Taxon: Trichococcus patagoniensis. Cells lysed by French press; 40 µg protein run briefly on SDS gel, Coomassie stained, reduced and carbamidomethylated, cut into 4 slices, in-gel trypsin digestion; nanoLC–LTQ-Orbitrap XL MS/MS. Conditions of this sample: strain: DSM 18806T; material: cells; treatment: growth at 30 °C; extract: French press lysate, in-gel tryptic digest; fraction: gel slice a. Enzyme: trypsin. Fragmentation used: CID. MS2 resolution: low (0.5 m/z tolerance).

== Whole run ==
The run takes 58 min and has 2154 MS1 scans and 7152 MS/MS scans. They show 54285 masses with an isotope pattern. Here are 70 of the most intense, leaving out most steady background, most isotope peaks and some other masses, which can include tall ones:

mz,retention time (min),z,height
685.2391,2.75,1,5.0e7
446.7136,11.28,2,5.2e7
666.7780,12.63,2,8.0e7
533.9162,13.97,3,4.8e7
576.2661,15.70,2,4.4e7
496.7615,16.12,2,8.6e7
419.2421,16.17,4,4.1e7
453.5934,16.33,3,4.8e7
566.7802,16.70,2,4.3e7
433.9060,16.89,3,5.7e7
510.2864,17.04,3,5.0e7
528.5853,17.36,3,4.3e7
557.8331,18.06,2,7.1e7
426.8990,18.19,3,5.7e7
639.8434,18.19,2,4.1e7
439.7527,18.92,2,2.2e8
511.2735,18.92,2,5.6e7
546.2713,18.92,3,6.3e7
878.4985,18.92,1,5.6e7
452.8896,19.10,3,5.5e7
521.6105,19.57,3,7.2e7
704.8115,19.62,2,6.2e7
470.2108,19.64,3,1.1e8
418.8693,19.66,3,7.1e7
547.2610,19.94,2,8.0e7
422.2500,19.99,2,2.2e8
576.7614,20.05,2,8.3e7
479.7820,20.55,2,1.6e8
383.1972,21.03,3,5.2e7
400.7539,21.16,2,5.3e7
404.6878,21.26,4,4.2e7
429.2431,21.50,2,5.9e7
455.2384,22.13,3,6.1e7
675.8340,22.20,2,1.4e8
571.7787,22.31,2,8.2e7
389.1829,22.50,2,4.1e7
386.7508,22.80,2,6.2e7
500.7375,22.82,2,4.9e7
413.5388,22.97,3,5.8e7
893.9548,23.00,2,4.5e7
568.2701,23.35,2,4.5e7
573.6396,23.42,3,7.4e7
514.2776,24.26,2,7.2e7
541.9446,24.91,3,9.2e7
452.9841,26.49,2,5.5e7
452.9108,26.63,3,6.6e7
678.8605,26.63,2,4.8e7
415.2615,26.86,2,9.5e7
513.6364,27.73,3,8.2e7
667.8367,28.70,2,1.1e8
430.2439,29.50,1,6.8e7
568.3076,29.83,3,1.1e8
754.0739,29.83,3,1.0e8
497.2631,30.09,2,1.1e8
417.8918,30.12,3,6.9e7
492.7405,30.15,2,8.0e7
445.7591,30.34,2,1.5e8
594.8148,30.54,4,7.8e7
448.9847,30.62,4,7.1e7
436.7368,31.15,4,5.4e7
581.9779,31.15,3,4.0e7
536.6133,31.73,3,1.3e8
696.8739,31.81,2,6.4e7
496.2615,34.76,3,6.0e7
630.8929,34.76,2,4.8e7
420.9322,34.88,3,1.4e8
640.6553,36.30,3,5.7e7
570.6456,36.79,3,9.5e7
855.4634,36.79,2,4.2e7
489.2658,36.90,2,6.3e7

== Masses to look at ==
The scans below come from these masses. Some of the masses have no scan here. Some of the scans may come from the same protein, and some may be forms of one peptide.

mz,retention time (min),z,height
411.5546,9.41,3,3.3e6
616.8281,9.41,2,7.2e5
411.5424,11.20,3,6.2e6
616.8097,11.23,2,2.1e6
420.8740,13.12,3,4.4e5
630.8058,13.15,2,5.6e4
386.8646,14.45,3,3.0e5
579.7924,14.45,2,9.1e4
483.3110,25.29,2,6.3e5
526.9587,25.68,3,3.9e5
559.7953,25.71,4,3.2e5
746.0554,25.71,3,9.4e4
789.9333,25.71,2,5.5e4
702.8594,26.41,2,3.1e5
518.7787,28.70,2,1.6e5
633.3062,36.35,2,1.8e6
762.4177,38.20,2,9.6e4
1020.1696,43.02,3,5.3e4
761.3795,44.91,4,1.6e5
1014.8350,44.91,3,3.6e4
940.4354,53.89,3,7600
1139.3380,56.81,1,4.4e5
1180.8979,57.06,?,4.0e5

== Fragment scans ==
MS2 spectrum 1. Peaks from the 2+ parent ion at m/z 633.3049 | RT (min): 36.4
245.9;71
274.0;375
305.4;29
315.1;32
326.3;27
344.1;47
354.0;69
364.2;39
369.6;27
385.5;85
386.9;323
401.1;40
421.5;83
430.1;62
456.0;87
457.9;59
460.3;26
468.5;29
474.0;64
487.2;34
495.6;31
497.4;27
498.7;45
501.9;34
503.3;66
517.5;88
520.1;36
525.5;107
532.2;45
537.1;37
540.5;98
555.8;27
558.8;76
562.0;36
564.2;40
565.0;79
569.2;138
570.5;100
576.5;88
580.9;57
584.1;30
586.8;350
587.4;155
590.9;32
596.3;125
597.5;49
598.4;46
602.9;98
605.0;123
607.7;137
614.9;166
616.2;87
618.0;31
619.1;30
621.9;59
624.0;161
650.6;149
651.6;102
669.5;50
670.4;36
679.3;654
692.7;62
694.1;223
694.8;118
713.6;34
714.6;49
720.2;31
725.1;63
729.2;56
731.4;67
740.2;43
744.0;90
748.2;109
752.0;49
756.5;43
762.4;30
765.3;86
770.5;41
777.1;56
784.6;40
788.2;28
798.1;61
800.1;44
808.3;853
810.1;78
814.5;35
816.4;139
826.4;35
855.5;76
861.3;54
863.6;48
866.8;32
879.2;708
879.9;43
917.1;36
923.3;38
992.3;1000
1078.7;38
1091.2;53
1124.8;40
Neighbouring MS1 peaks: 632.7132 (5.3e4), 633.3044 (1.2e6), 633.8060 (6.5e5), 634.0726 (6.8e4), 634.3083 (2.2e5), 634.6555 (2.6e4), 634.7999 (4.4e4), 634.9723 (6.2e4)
Possible identities:
#1 IC[Carbamidomethyl]LAEPEMFR 0.99
Fragment annotation: [(274.0, "b2"), (386.9, "b3"), (430.1, "a4"), (569.2, "b5-H2O"), (576.5, "y9++"), (587.4, "b5"), (624.0, "parent-H2O++"), (679.3, "y5"), (808.3, "y6"), (861.3, "y7-H2O"), (879.2, "y7"), (992.3, "y8")]

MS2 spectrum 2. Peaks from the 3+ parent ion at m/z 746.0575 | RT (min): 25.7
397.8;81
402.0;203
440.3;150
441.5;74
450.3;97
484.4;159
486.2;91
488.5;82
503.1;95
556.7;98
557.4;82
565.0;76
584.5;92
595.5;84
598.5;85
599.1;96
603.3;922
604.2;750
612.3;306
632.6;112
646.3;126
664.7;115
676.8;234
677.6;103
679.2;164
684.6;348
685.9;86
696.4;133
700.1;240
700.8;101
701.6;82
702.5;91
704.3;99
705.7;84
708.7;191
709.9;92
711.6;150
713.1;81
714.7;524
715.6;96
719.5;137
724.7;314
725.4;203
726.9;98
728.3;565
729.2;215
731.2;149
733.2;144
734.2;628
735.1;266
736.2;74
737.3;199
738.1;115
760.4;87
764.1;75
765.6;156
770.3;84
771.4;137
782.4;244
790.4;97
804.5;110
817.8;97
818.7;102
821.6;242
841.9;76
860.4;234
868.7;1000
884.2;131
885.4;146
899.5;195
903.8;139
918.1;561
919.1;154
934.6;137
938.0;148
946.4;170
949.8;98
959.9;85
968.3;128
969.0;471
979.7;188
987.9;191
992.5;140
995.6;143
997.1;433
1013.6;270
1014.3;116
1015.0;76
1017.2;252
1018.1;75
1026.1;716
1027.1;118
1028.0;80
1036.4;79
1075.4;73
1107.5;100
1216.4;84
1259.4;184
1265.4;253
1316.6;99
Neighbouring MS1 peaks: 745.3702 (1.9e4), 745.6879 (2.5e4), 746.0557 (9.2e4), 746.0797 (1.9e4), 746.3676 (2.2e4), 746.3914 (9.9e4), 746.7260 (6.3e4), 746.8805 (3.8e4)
Possible identities:
#1 NADTVTADGKHIELAANIGTPK 0.99
Fragment annotation: [(402.0, "y4 or b4"), (603.3, "b12-H2O++"), (676.8, "b13++"), (684.6, "y20+++"), (696.4, "y13++"), (700.1, "y7"), (724.7, "y14++"), (733.2, "b14++"), (771.4, "y8"), (782.4, "y15++"), (804.5, "b16++"), (817.8, "y16++"), (868.7, "y17++"), (884.2, "y9"), (918.1, "y18++ or b18++"), (946.4, "b19++"), (968.3, "y19++"), (997.1, "b20++"), (1013.6, "y10"), (1026.1, "y20++"), (1036.4, "b21-H2O++")]

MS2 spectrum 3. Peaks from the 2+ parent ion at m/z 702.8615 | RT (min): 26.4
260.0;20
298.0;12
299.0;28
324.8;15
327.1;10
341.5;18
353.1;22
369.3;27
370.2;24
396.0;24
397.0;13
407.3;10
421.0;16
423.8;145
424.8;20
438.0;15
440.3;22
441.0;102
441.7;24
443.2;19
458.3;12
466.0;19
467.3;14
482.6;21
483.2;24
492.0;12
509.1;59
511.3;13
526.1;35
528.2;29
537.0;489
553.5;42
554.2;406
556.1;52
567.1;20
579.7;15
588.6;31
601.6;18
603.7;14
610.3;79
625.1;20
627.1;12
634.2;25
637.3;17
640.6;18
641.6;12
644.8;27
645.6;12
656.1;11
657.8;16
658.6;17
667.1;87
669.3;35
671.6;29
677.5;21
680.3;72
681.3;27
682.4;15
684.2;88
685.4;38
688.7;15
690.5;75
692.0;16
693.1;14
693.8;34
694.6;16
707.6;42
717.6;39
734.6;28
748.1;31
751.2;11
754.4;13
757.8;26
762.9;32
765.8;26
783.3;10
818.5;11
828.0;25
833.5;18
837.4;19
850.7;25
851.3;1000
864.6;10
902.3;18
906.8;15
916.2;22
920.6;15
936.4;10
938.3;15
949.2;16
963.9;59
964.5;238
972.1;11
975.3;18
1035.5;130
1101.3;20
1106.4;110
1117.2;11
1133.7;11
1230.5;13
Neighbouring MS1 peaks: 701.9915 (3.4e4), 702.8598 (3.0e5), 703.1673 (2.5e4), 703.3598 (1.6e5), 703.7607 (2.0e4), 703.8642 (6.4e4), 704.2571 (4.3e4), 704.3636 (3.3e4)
Possible identities:
#1 ANLAALPEGTYER 0.99
Fragment annotation: [(299.0, "b3"), (353.1, "b4-NH3"), (423.8, "b5-NH3"), (424.8, "b5-NH3 13C"), (441.0, "b5"), (482.6, "y8++"), (554.2, "b6"), (610.3, "y11++"), (625.1, "y5"), (634.2, "b7-NH3"), (667.1, "y12++"), (693.8, "parent-H2O++"), (851.3, "y7"), (964.5, "y8"), (1035.5, "y9"), (1101.3, "b11"), (1106.4, "y10")]

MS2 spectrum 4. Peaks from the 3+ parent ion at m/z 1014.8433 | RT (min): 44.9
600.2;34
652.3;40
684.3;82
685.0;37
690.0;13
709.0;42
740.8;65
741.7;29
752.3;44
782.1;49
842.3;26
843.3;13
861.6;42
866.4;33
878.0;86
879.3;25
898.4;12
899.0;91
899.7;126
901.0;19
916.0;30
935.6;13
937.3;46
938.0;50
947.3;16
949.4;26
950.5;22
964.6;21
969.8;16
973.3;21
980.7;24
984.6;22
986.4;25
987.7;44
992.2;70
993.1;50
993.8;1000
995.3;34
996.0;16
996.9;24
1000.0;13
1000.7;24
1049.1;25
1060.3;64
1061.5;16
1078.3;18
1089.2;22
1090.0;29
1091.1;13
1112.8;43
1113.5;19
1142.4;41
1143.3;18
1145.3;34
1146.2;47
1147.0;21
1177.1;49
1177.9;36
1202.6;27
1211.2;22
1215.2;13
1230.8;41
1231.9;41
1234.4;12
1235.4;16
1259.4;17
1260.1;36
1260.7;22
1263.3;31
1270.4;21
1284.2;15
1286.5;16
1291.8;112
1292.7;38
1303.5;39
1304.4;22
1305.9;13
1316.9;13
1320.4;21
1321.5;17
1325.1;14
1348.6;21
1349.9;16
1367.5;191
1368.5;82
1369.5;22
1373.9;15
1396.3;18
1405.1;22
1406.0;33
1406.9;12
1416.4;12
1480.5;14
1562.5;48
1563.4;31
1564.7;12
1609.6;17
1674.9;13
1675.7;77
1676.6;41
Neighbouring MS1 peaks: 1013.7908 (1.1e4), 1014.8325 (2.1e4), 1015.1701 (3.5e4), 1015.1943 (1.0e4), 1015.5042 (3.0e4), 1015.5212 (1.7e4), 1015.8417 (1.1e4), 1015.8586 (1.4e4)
Possible identities:
#1 TMDIGGDKELPYLELPKEM[Oxidation]NPFLGYR 0.99
Fragment annotation: [(684.3, "y11++"), (752.3, "y6"), (866.4, "y7"), (878.0, "b16-H2O++"), (899.0, "y23+++"), (995.3, "y8-H2O"), (1060.3, "b10"), (1142.4, "y9"), (1143.3, "y9 13C"), (1177.1, "y19++"), (1270.4, "y10"), (1291.8, "y22++"), (1320.4, "b12"), (1321.5, "b12 13C"), (1367.5, "y11"), (1368.5, "y11 13C"), (1562.5, "b14"), (1563.4, "b14 13C"), (1675.7, "b15"), (1676.6, "b15 13C")]

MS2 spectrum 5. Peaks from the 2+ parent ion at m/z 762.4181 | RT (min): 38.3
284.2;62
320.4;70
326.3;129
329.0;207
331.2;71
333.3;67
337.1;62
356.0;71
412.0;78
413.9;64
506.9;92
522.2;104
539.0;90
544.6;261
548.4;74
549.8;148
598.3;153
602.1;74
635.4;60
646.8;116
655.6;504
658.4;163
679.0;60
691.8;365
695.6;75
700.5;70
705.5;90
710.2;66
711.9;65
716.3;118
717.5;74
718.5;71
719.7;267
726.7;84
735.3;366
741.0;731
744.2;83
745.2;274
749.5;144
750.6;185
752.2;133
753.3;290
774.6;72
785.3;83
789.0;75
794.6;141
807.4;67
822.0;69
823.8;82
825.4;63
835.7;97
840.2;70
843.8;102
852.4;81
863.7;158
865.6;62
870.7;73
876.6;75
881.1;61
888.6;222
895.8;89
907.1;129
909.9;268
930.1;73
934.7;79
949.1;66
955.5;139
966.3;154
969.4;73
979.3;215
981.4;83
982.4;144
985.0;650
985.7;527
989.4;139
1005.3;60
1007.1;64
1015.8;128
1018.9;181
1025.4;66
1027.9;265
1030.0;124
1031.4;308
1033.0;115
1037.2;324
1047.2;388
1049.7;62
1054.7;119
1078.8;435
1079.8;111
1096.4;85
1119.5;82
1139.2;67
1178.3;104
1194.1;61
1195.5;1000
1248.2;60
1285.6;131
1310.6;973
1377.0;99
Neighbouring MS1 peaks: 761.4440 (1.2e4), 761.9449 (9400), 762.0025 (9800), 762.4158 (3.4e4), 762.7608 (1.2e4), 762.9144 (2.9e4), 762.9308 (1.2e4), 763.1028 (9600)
Possible identities:
#1 NVDPLPVMIAQAQK 0.99
Fragment annotation: [(329.0, "b3"), (522.2, "b5-NH3"), (539.0, "b5"), (549.8, "y10++"), (598.3, "y11++"), (655.6, "y12++"), (658.4, "y6"), (705.5, "y13++"), (735.3, "b7"), (753.3, "parent-H2O++"), (888.6, "y8"), (979.3, "b9"), (985.7, "y9"), (1195.5, "y11"), (1310.6, "y12")]

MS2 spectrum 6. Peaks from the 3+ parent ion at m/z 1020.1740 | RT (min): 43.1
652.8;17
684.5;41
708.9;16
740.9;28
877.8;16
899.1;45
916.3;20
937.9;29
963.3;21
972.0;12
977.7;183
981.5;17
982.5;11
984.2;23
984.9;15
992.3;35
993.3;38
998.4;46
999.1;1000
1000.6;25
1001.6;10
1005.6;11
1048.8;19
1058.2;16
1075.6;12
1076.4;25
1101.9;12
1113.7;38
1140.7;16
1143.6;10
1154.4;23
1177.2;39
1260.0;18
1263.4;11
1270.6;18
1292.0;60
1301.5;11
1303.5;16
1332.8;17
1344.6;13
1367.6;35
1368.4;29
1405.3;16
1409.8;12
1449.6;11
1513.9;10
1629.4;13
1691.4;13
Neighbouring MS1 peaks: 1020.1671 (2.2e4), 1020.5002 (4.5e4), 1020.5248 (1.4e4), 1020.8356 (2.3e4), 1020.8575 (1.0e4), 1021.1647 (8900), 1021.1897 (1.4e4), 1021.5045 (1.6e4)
Relative to scan 4, this peptide measures about 15.99 Da heavier. Shared peaks include that scan's y11, y11++, y19++ and y22++. Moved by the same mass: that scan's b10 to 1076.4.
Possible identities:
#1 TM[Oxidation]DIGGDKELPYLELPKEM[Oxidation]NPFLGYR 0.90
Fragment annotation: [(684.5, "y11++"), (740.9, "y12++"), (963.3, "b9"), (992.3, "y16++"), (1076.4, "b10"), (1154.4, "b20++"), (1177.2, "y19++"), (1292.0, "y22++"), (1367.6, "y11")]

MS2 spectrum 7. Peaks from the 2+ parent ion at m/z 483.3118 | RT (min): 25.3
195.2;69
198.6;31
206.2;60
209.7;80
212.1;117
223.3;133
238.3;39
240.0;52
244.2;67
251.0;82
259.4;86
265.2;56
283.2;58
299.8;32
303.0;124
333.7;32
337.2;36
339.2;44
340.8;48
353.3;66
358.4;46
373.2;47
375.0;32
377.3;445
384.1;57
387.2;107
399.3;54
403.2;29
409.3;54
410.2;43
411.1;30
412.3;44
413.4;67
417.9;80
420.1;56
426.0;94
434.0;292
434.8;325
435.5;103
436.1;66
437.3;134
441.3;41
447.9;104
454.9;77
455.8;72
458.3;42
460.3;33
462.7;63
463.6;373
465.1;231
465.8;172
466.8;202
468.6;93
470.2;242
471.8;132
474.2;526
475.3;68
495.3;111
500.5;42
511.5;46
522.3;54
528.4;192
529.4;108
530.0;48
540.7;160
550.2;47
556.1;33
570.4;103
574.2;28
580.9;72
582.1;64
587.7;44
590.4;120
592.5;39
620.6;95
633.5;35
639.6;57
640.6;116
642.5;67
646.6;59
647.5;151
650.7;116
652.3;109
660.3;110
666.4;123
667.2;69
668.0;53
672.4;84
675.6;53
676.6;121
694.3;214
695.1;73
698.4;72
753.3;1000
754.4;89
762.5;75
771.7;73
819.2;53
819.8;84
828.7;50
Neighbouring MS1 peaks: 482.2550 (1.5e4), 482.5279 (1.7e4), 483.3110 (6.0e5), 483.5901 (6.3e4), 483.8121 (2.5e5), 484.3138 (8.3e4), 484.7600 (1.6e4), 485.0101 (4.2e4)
Possible identities:
#1 VLSHLLGVK 0.99
Fragment annotation: [(195.2, "b2-H2O"), (303.0, "y3"), (377.3, "y7++"), (437.3, "b4"), (474.2, "parent-H2O++"), (666.4, "y6"), (667.2, "y6 13C"), (753.3, "y7"), (754.4, "y7 13C")]

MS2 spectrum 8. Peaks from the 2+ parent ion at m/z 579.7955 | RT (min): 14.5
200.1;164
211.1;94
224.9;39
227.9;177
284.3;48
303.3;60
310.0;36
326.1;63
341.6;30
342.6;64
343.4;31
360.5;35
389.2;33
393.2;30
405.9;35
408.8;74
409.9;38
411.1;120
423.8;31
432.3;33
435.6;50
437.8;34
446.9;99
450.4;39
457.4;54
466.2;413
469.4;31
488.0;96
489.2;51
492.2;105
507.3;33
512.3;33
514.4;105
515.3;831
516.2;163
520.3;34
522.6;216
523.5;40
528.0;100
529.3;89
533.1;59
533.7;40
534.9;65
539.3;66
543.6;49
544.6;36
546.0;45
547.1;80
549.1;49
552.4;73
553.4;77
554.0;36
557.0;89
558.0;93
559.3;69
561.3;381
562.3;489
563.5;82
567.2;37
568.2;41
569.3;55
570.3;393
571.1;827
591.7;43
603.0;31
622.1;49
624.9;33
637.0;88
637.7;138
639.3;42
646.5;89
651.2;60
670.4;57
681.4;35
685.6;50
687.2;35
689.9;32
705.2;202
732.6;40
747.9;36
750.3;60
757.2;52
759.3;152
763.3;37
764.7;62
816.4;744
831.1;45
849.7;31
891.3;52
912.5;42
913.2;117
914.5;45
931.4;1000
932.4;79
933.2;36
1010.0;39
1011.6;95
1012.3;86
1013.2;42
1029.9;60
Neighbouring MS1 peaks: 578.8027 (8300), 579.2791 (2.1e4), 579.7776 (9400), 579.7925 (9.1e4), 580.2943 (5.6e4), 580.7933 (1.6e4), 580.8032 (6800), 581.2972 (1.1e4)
Possible identities:
#1 NLDGGYKTYK 0.99
Fragment annotation: [(200.1, "a2"), (211.1, "b2-NH3"), (227.9, "b2"), (310.0, "y2"), (326.1, "b3-NH3"), (411.1, "y3"), (466.2, "y8++"), (522.6, "y9++"), (539.3, "y4"), (571.1, "parent-H2O++"), (759.3, "y6"), (816.4, "y7"), (913.2, "y8-H2O"), (931.4, "y8"), (932.4, "y8 13C"), (1012.3, "b9"), (1013.2, "b9 13C")]

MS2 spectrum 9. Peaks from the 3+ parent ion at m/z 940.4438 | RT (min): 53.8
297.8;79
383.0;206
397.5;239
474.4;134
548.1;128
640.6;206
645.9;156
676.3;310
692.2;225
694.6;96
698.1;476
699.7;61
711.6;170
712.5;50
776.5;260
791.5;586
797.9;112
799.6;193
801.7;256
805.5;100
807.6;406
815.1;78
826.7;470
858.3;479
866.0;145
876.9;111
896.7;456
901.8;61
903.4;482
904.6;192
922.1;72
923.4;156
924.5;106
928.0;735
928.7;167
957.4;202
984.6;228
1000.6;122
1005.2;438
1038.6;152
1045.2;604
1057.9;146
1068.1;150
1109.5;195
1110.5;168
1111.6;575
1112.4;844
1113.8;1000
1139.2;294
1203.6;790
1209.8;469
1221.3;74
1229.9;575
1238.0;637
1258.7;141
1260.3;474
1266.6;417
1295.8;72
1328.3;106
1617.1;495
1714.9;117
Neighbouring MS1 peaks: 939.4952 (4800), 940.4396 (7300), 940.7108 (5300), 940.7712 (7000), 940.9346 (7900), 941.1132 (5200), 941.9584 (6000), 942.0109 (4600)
Possible identities: unknown

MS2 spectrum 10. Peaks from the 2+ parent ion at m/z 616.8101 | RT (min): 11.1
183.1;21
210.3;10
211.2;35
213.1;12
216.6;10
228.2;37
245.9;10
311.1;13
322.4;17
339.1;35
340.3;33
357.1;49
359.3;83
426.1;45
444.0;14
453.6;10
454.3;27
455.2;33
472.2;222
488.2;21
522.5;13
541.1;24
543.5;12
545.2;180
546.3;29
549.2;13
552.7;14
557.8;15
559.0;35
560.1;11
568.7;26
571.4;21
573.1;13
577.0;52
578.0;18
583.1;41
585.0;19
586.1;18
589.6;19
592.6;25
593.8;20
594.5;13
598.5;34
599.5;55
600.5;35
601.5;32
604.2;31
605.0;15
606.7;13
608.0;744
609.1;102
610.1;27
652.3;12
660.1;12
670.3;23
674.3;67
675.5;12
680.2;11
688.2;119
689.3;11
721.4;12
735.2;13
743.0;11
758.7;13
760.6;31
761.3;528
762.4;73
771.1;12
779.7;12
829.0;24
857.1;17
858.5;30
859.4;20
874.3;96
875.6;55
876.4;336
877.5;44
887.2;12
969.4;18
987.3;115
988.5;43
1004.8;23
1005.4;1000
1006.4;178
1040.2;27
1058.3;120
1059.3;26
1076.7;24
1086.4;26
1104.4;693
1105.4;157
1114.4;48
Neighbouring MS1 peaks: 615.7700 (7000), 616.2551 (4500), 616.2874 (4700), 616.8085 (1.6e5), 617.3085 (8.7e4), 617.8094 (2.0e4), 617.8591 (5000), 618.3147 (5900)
Possible identities:
#1 KVEDSEGEIAR 0.99
Fragment annotation: [(211.2, "b2-NH3"), (339.1, "b3-H2O"), (357.1, "b3"), (359.3, "y3"), (455.2, "b4-NH3"), (472.2, "b4"), (488.2, "y4"), (545.2, "y5"), (546.3, "y5 13C"), (608.0, "parent-H2O++"), (670.3, "b6-H2O"), (674.3, "y6"), (675.5, "y6 13C"), (688.2, "b6"), (689.3, "b6 13C"), (761.3, "y7"), (762.4, "y7 13C"), (874.3, "b8"), (876.4, "y8"), (877.5, "y8 13C"), (987.3, "b9 or y9-H2O"), (1005.4, "y9"), (1006.4, "y9 13C"), (1058.3, "b10"), (1059.3, "b10 13C"), (1086.4, "y10-H2O"), (1104.4, "y10"), (1105.4, "y10 13C")]

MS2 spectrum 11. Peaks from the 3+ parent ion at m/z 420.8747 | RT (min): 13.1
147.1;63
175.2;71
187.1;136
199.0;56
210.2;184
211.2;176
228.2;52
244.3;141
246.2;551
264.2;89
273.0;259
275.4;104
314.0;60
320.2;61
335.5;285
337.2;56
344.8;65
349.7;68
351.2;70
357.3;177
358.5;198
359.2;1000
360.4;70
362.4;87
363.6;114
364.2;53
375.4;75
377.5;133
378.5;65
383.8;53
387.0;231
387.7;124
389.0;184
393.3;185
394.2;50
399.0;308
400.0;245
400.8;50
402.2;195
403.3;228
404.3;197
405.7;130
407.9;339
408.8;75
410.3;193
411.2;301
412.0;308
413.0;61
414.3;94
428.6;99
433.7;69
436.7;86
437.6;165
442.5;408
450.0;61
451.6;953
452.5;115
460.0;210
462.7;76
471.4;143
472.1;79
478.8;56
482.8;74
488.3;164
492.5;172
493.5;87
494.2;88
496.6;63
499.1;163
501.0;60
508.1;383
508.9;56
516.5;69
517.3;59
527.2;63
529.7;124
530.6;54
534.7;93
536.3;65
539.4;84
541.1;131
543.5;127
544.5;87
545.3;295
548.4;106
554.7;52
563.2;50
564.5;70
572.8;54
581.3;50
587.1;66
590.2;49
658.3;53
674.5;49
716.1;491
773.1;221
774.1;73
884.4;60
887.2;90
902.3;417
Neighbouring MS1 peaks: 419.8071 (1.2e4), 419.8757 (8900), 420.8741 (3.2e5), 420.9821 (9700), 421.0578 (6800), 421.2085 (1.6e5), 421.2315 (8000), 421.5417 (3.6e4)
Against scan 10, this peptide measures about 28.00 Da heavier. Shared peaks include that scan's b3, y3, y4 and y5. Shifted by that mass: that scan's b8 to 902.3.
Possible identities:
#1 KVEDS[Formyl]EGEIAR 0.90
Fragment annotation: [(175.2, "y1"), (228.2, "b2"), (246.2, "y2"), (357.3, "b3"), (359.2, "y3"), (360.4, "y3 13C"), (451.6, "b8++"), (488.3, "y4"), (508.1, "b9++"), (534.7, "b10-H2O++"), (545.3, "y5"), (587.1, "b5"), (902.3, "b8")]

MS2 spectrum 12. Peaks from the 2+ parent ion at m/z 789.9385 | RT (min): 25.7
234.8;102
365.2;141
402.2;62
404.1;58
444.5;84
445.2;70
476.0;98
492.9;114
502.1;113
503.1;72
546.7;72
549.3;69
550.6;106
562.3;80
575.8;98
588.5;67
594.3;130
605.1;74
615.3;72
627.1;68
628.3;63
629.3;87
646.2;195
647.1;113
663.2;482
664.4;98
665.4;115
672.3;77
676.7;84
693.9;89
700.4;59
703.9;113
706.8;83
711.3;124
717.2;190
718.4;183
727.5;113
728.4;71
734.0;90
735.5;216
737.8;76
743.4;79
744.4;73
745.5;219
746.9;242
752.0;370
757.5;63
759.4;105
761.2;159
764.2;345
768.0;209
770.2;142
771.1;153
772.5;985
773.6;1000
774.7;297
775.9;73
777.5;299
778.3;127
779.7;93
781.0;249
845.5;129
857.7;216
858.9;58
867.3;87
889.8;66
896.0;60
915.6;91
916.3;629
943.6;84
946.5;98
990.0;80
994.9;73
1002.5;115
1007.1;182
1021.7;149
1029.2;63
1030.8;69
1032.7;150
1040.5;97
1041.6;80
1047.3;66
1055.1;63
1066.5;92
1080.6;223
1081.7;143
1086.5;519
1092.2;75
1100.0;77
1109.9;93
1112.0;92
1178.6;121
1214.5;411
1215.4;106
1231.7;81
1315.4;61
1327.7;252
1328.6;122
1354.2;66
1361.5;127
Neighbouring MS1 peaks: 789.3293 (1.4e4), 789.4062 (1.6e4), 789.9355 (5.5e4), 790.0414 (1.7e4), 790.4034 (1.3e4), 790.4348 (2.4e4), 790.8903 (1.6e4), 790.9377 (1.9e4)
Possible identities:
#1 NHLQGIAASDGIAIAK 0.99
Fragment annotation: [(365.2, "b3"), (402.2, "y4"), (476.0, "b4-NH3"), (646.2, "b6-NH3"), (663.2, "b6"), (664.4, "b6 13C"), (717.2, "b7-NH3"), (781.0, "parent-H2O++"), (845.5, "y9"), (916.3, "y10"), (1047.3, "b11-NH3"), (1086.5, "y12"), (1214.5, "y13"), (1215.4, "y13 13C"), (1327.7, "y14"), (1328.6, "y14 13C"), (1361.5, "b14")]

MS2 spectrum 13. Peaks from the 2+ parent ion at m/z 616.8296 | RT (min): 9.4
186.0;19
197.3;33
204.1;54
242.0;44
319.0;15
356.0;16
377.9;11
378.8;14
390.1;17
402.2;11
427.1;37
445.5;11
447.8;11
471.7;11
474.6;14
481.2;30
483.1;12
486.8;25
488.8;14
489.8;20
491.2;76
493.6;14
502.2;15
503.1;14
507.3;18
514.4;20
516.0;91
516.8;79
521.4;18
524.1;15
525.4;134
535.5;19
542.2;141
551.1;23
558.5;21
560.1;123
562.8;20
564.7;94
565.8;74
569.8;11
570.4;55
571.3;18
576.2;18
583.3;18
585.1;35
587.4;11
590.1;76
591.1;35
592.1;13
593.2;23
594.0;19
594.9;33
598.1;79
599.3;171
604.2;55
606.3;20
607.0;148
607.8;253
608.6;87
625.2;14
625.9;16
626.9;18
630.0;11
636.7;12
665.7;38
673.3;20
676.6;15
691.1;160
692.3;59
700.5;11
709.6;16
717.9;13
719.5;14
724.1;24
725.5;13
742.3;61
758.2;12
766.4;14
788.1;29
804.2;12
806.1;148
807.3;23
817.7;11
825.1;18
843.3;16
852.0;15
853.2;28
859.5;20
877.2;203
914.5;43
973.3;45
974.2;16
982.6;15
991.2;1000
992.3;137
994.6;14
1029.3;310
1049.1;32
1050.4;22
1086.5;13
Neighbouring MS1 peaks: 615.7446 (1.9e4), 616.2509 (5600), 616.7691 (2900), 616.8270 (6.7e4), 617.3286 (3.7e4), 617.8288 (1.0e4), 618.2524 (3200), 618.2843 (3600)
Possible identities:
#1 LKNADTVTADGK 0.99
Fragment annotation: [(204.1, "y2"), (242.0, "b2"), (427.1, "b4"), (491.2, "y5"), (542.2, "b5"), (560.1, "y11++"), (590.1, "y6"), (591.1, "y6 13C"), (607.8, "parent-H2O++"), (608.6, "parent-NH3++"), (673.3, "y7-H2O"), (691.1, "y7"), (724.1, "b7-H2O"), (742.3, "b7"), (788.1, "y8-H2O"), (806.1, "y8"), (807.3, "y8 13C"), (877.2, "y9"), (914.5, "b9"), (973.3, "y10-H2O"), (974.2, "y10-H2O 13C"), (991.2, "y10"), (992.3, "y10 13C"), (1029.3, "b10")]

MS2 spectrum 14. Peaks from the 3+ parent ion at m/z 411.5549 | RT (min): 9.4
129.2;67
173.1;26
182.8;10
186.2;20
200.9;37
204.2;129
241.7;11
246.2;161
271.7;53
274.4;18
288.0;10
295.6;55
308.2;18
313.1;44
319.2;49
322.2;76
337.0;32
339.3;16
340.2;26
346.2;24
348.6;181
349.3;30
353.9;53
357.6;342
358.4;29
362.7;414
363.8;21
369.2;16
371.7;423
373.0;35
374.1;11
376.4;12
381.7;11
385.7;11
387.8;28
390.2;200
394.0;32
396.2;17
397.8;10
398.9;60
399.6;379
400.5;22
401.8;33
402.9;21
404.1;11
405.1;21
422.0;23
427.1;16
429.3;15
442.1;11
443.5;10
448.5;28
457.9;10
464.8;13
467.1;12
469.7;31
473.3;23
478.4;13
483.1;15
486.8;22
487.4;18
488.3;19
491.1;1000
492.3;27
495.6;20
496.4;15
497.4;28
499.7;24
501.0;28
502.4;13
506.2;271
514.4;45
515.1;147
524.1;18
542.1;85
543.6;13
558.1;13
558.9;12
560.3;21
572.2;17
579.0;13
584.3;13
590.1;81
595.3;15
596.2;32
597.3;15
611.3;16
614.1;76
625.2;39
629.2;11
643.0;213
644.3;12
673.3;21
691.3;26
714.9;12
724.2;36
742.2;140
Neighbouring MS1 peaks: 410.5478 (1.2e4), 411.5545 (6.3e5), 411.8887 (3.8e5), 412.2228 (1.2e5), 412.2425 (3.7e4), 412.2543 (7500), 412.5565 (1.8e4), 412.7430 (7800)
Same neutral mass as scan 13, in a different charge state and at about the same time. The peaks in common include that scan's b5, b7, y2, y5, y6, y7 and y11++.
Possible identities:
#1 LKNADTVTADGK 0.99
Fragment annotation: [(204.2, "y2"), (246.2, "y5++"), (295.6, "y6++"), (346.2, "y7++"), (362.7, "b7-H2O++"), (371.7, "b7++"), (390.2, "y4"), (491.1, "y5"), (492.3, "y5 13C"), (506.2, "b10-H2O++"), (515.1, "b10++"), (542.1, "b5"), (560.3, "y11++"), (590.1, "y6"), (643.0, "b6"), (691.3, "y7"), (742.2, "b7")]

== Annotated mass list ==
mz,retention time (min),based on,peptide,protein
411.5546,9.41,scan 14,LKNADTVTADGK,Phosphoenolpyruvate-protein phosphotransferase (A0A2T5IR09)
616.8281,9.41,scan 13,LKNADTVTADGK,Phosphoenolpyruvate-protein phosphotransferase (A0A2T5IR09)
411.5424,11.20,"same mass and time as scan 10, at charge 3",KVEDSEGEIAR,Phosphoenolpyruvate-protein phosphotransferase (A0A2T5IR09)
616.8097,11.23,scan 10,KVEDSEGEIAR,Phosphoenolpyruvate-protein phosphotransferase (A0A2T5IR09)
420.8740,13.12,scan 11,KVEDS[Formyl]EGEIAR,Phosphoenolpyruvate-protein phosphotransferase (A0A2T5IR09)
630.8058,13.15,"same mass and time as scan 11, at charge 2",KVEDS[Formyl]EGEIAR,Phosphoenolpyruvate-protein phosphotransferase (A0A2T5IR09)
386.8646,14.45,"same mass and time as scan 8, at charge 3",NLDGGYKTYK,CoA-disulfide reductase (A0A2T5IQ00)
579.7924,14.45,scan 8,NLDGGYKTYK,CoA-disulfide reductase (A0A2T5IQ00)
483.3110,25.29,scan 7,VLSHLLGVK,Phosphoenolpyruvate-protein phosphotransferase (A0A2T5IR09)
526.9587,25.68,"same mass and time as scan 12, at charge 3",NHLQGIAASDGIAIAK,Phosphoenolpyruvate-protein phosphotransferase (A0A2T5IR09)
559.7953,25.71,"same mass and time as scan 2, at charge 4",NADTVTADGKHIELAANIGTPK,Phosphoenolpyruvate-protein phosphotransferase (A0A2T5IR09)
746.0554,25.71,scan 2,NADTVTADGKHIELAANIGTPK,Phosphoenolpyruvate-protein phosphotransferase (A0A2T5IR09)
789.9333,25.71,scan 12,NHLQGIAASDGIAIAK,Phosphoenolpyruvate-protein phosphotransferase (A0A2T5IR09)
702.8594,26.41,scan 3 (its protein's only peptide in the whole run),ANLAALPEGTYER,mutS (rests on one peptide)
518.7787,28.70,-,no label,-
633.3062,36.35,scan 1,IC[Carbamidomethyl]LAEPEMFR,Phosphoenolpyruvate-protein phosphotransferase (A0A2T5IR09)
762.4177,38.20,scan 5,NVDPLPVMIAQAQK,CoA-disulfide reductase (A0A2T5IQ00)
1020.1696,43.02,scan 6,TM[Oxidation]DIGGDKELPYLELPKEM[Oxidation]NPFLGYR,Phosphoenolpyruvate-protein phosphotransferase (A0A2T5IR09)
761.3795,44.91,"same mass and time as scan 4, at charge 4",TMDIGGDKELPYLELPKEM[Oxidation]NPFLGYR,Phosphoenolpyruvate-protein phosphotransferase (A0A2T5IR09)
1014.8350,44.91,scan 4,TMDIGGDKELPYLELPKEM[Oxidation]NPFLGYR,Phosphoenolpyruvate-protein phosphotransferase (A0A2T5IR09)
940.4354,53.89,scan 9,no label,-
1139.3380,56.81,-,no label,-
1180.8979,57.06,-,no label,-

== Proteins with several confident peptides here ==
- Scans 1, 2, 4, 6, 7, 10, 11, 12, 13 and 14: 7 peptides of Phosphoenolpyruvate-protein phosphotransferase (C8U37_10192, A0A2T5IR09). These scans cover residues 3-18, 33-43, 139-147, 258-281, 335-360 and 364-373 of its 577 residues.
- Scans 5 and 8: 2 peptides of CoA-disulfide reductase (C8U37_1024, A0A2T5IQ00). These scans cover residues 534-543 and 773-786 of its 833 residues.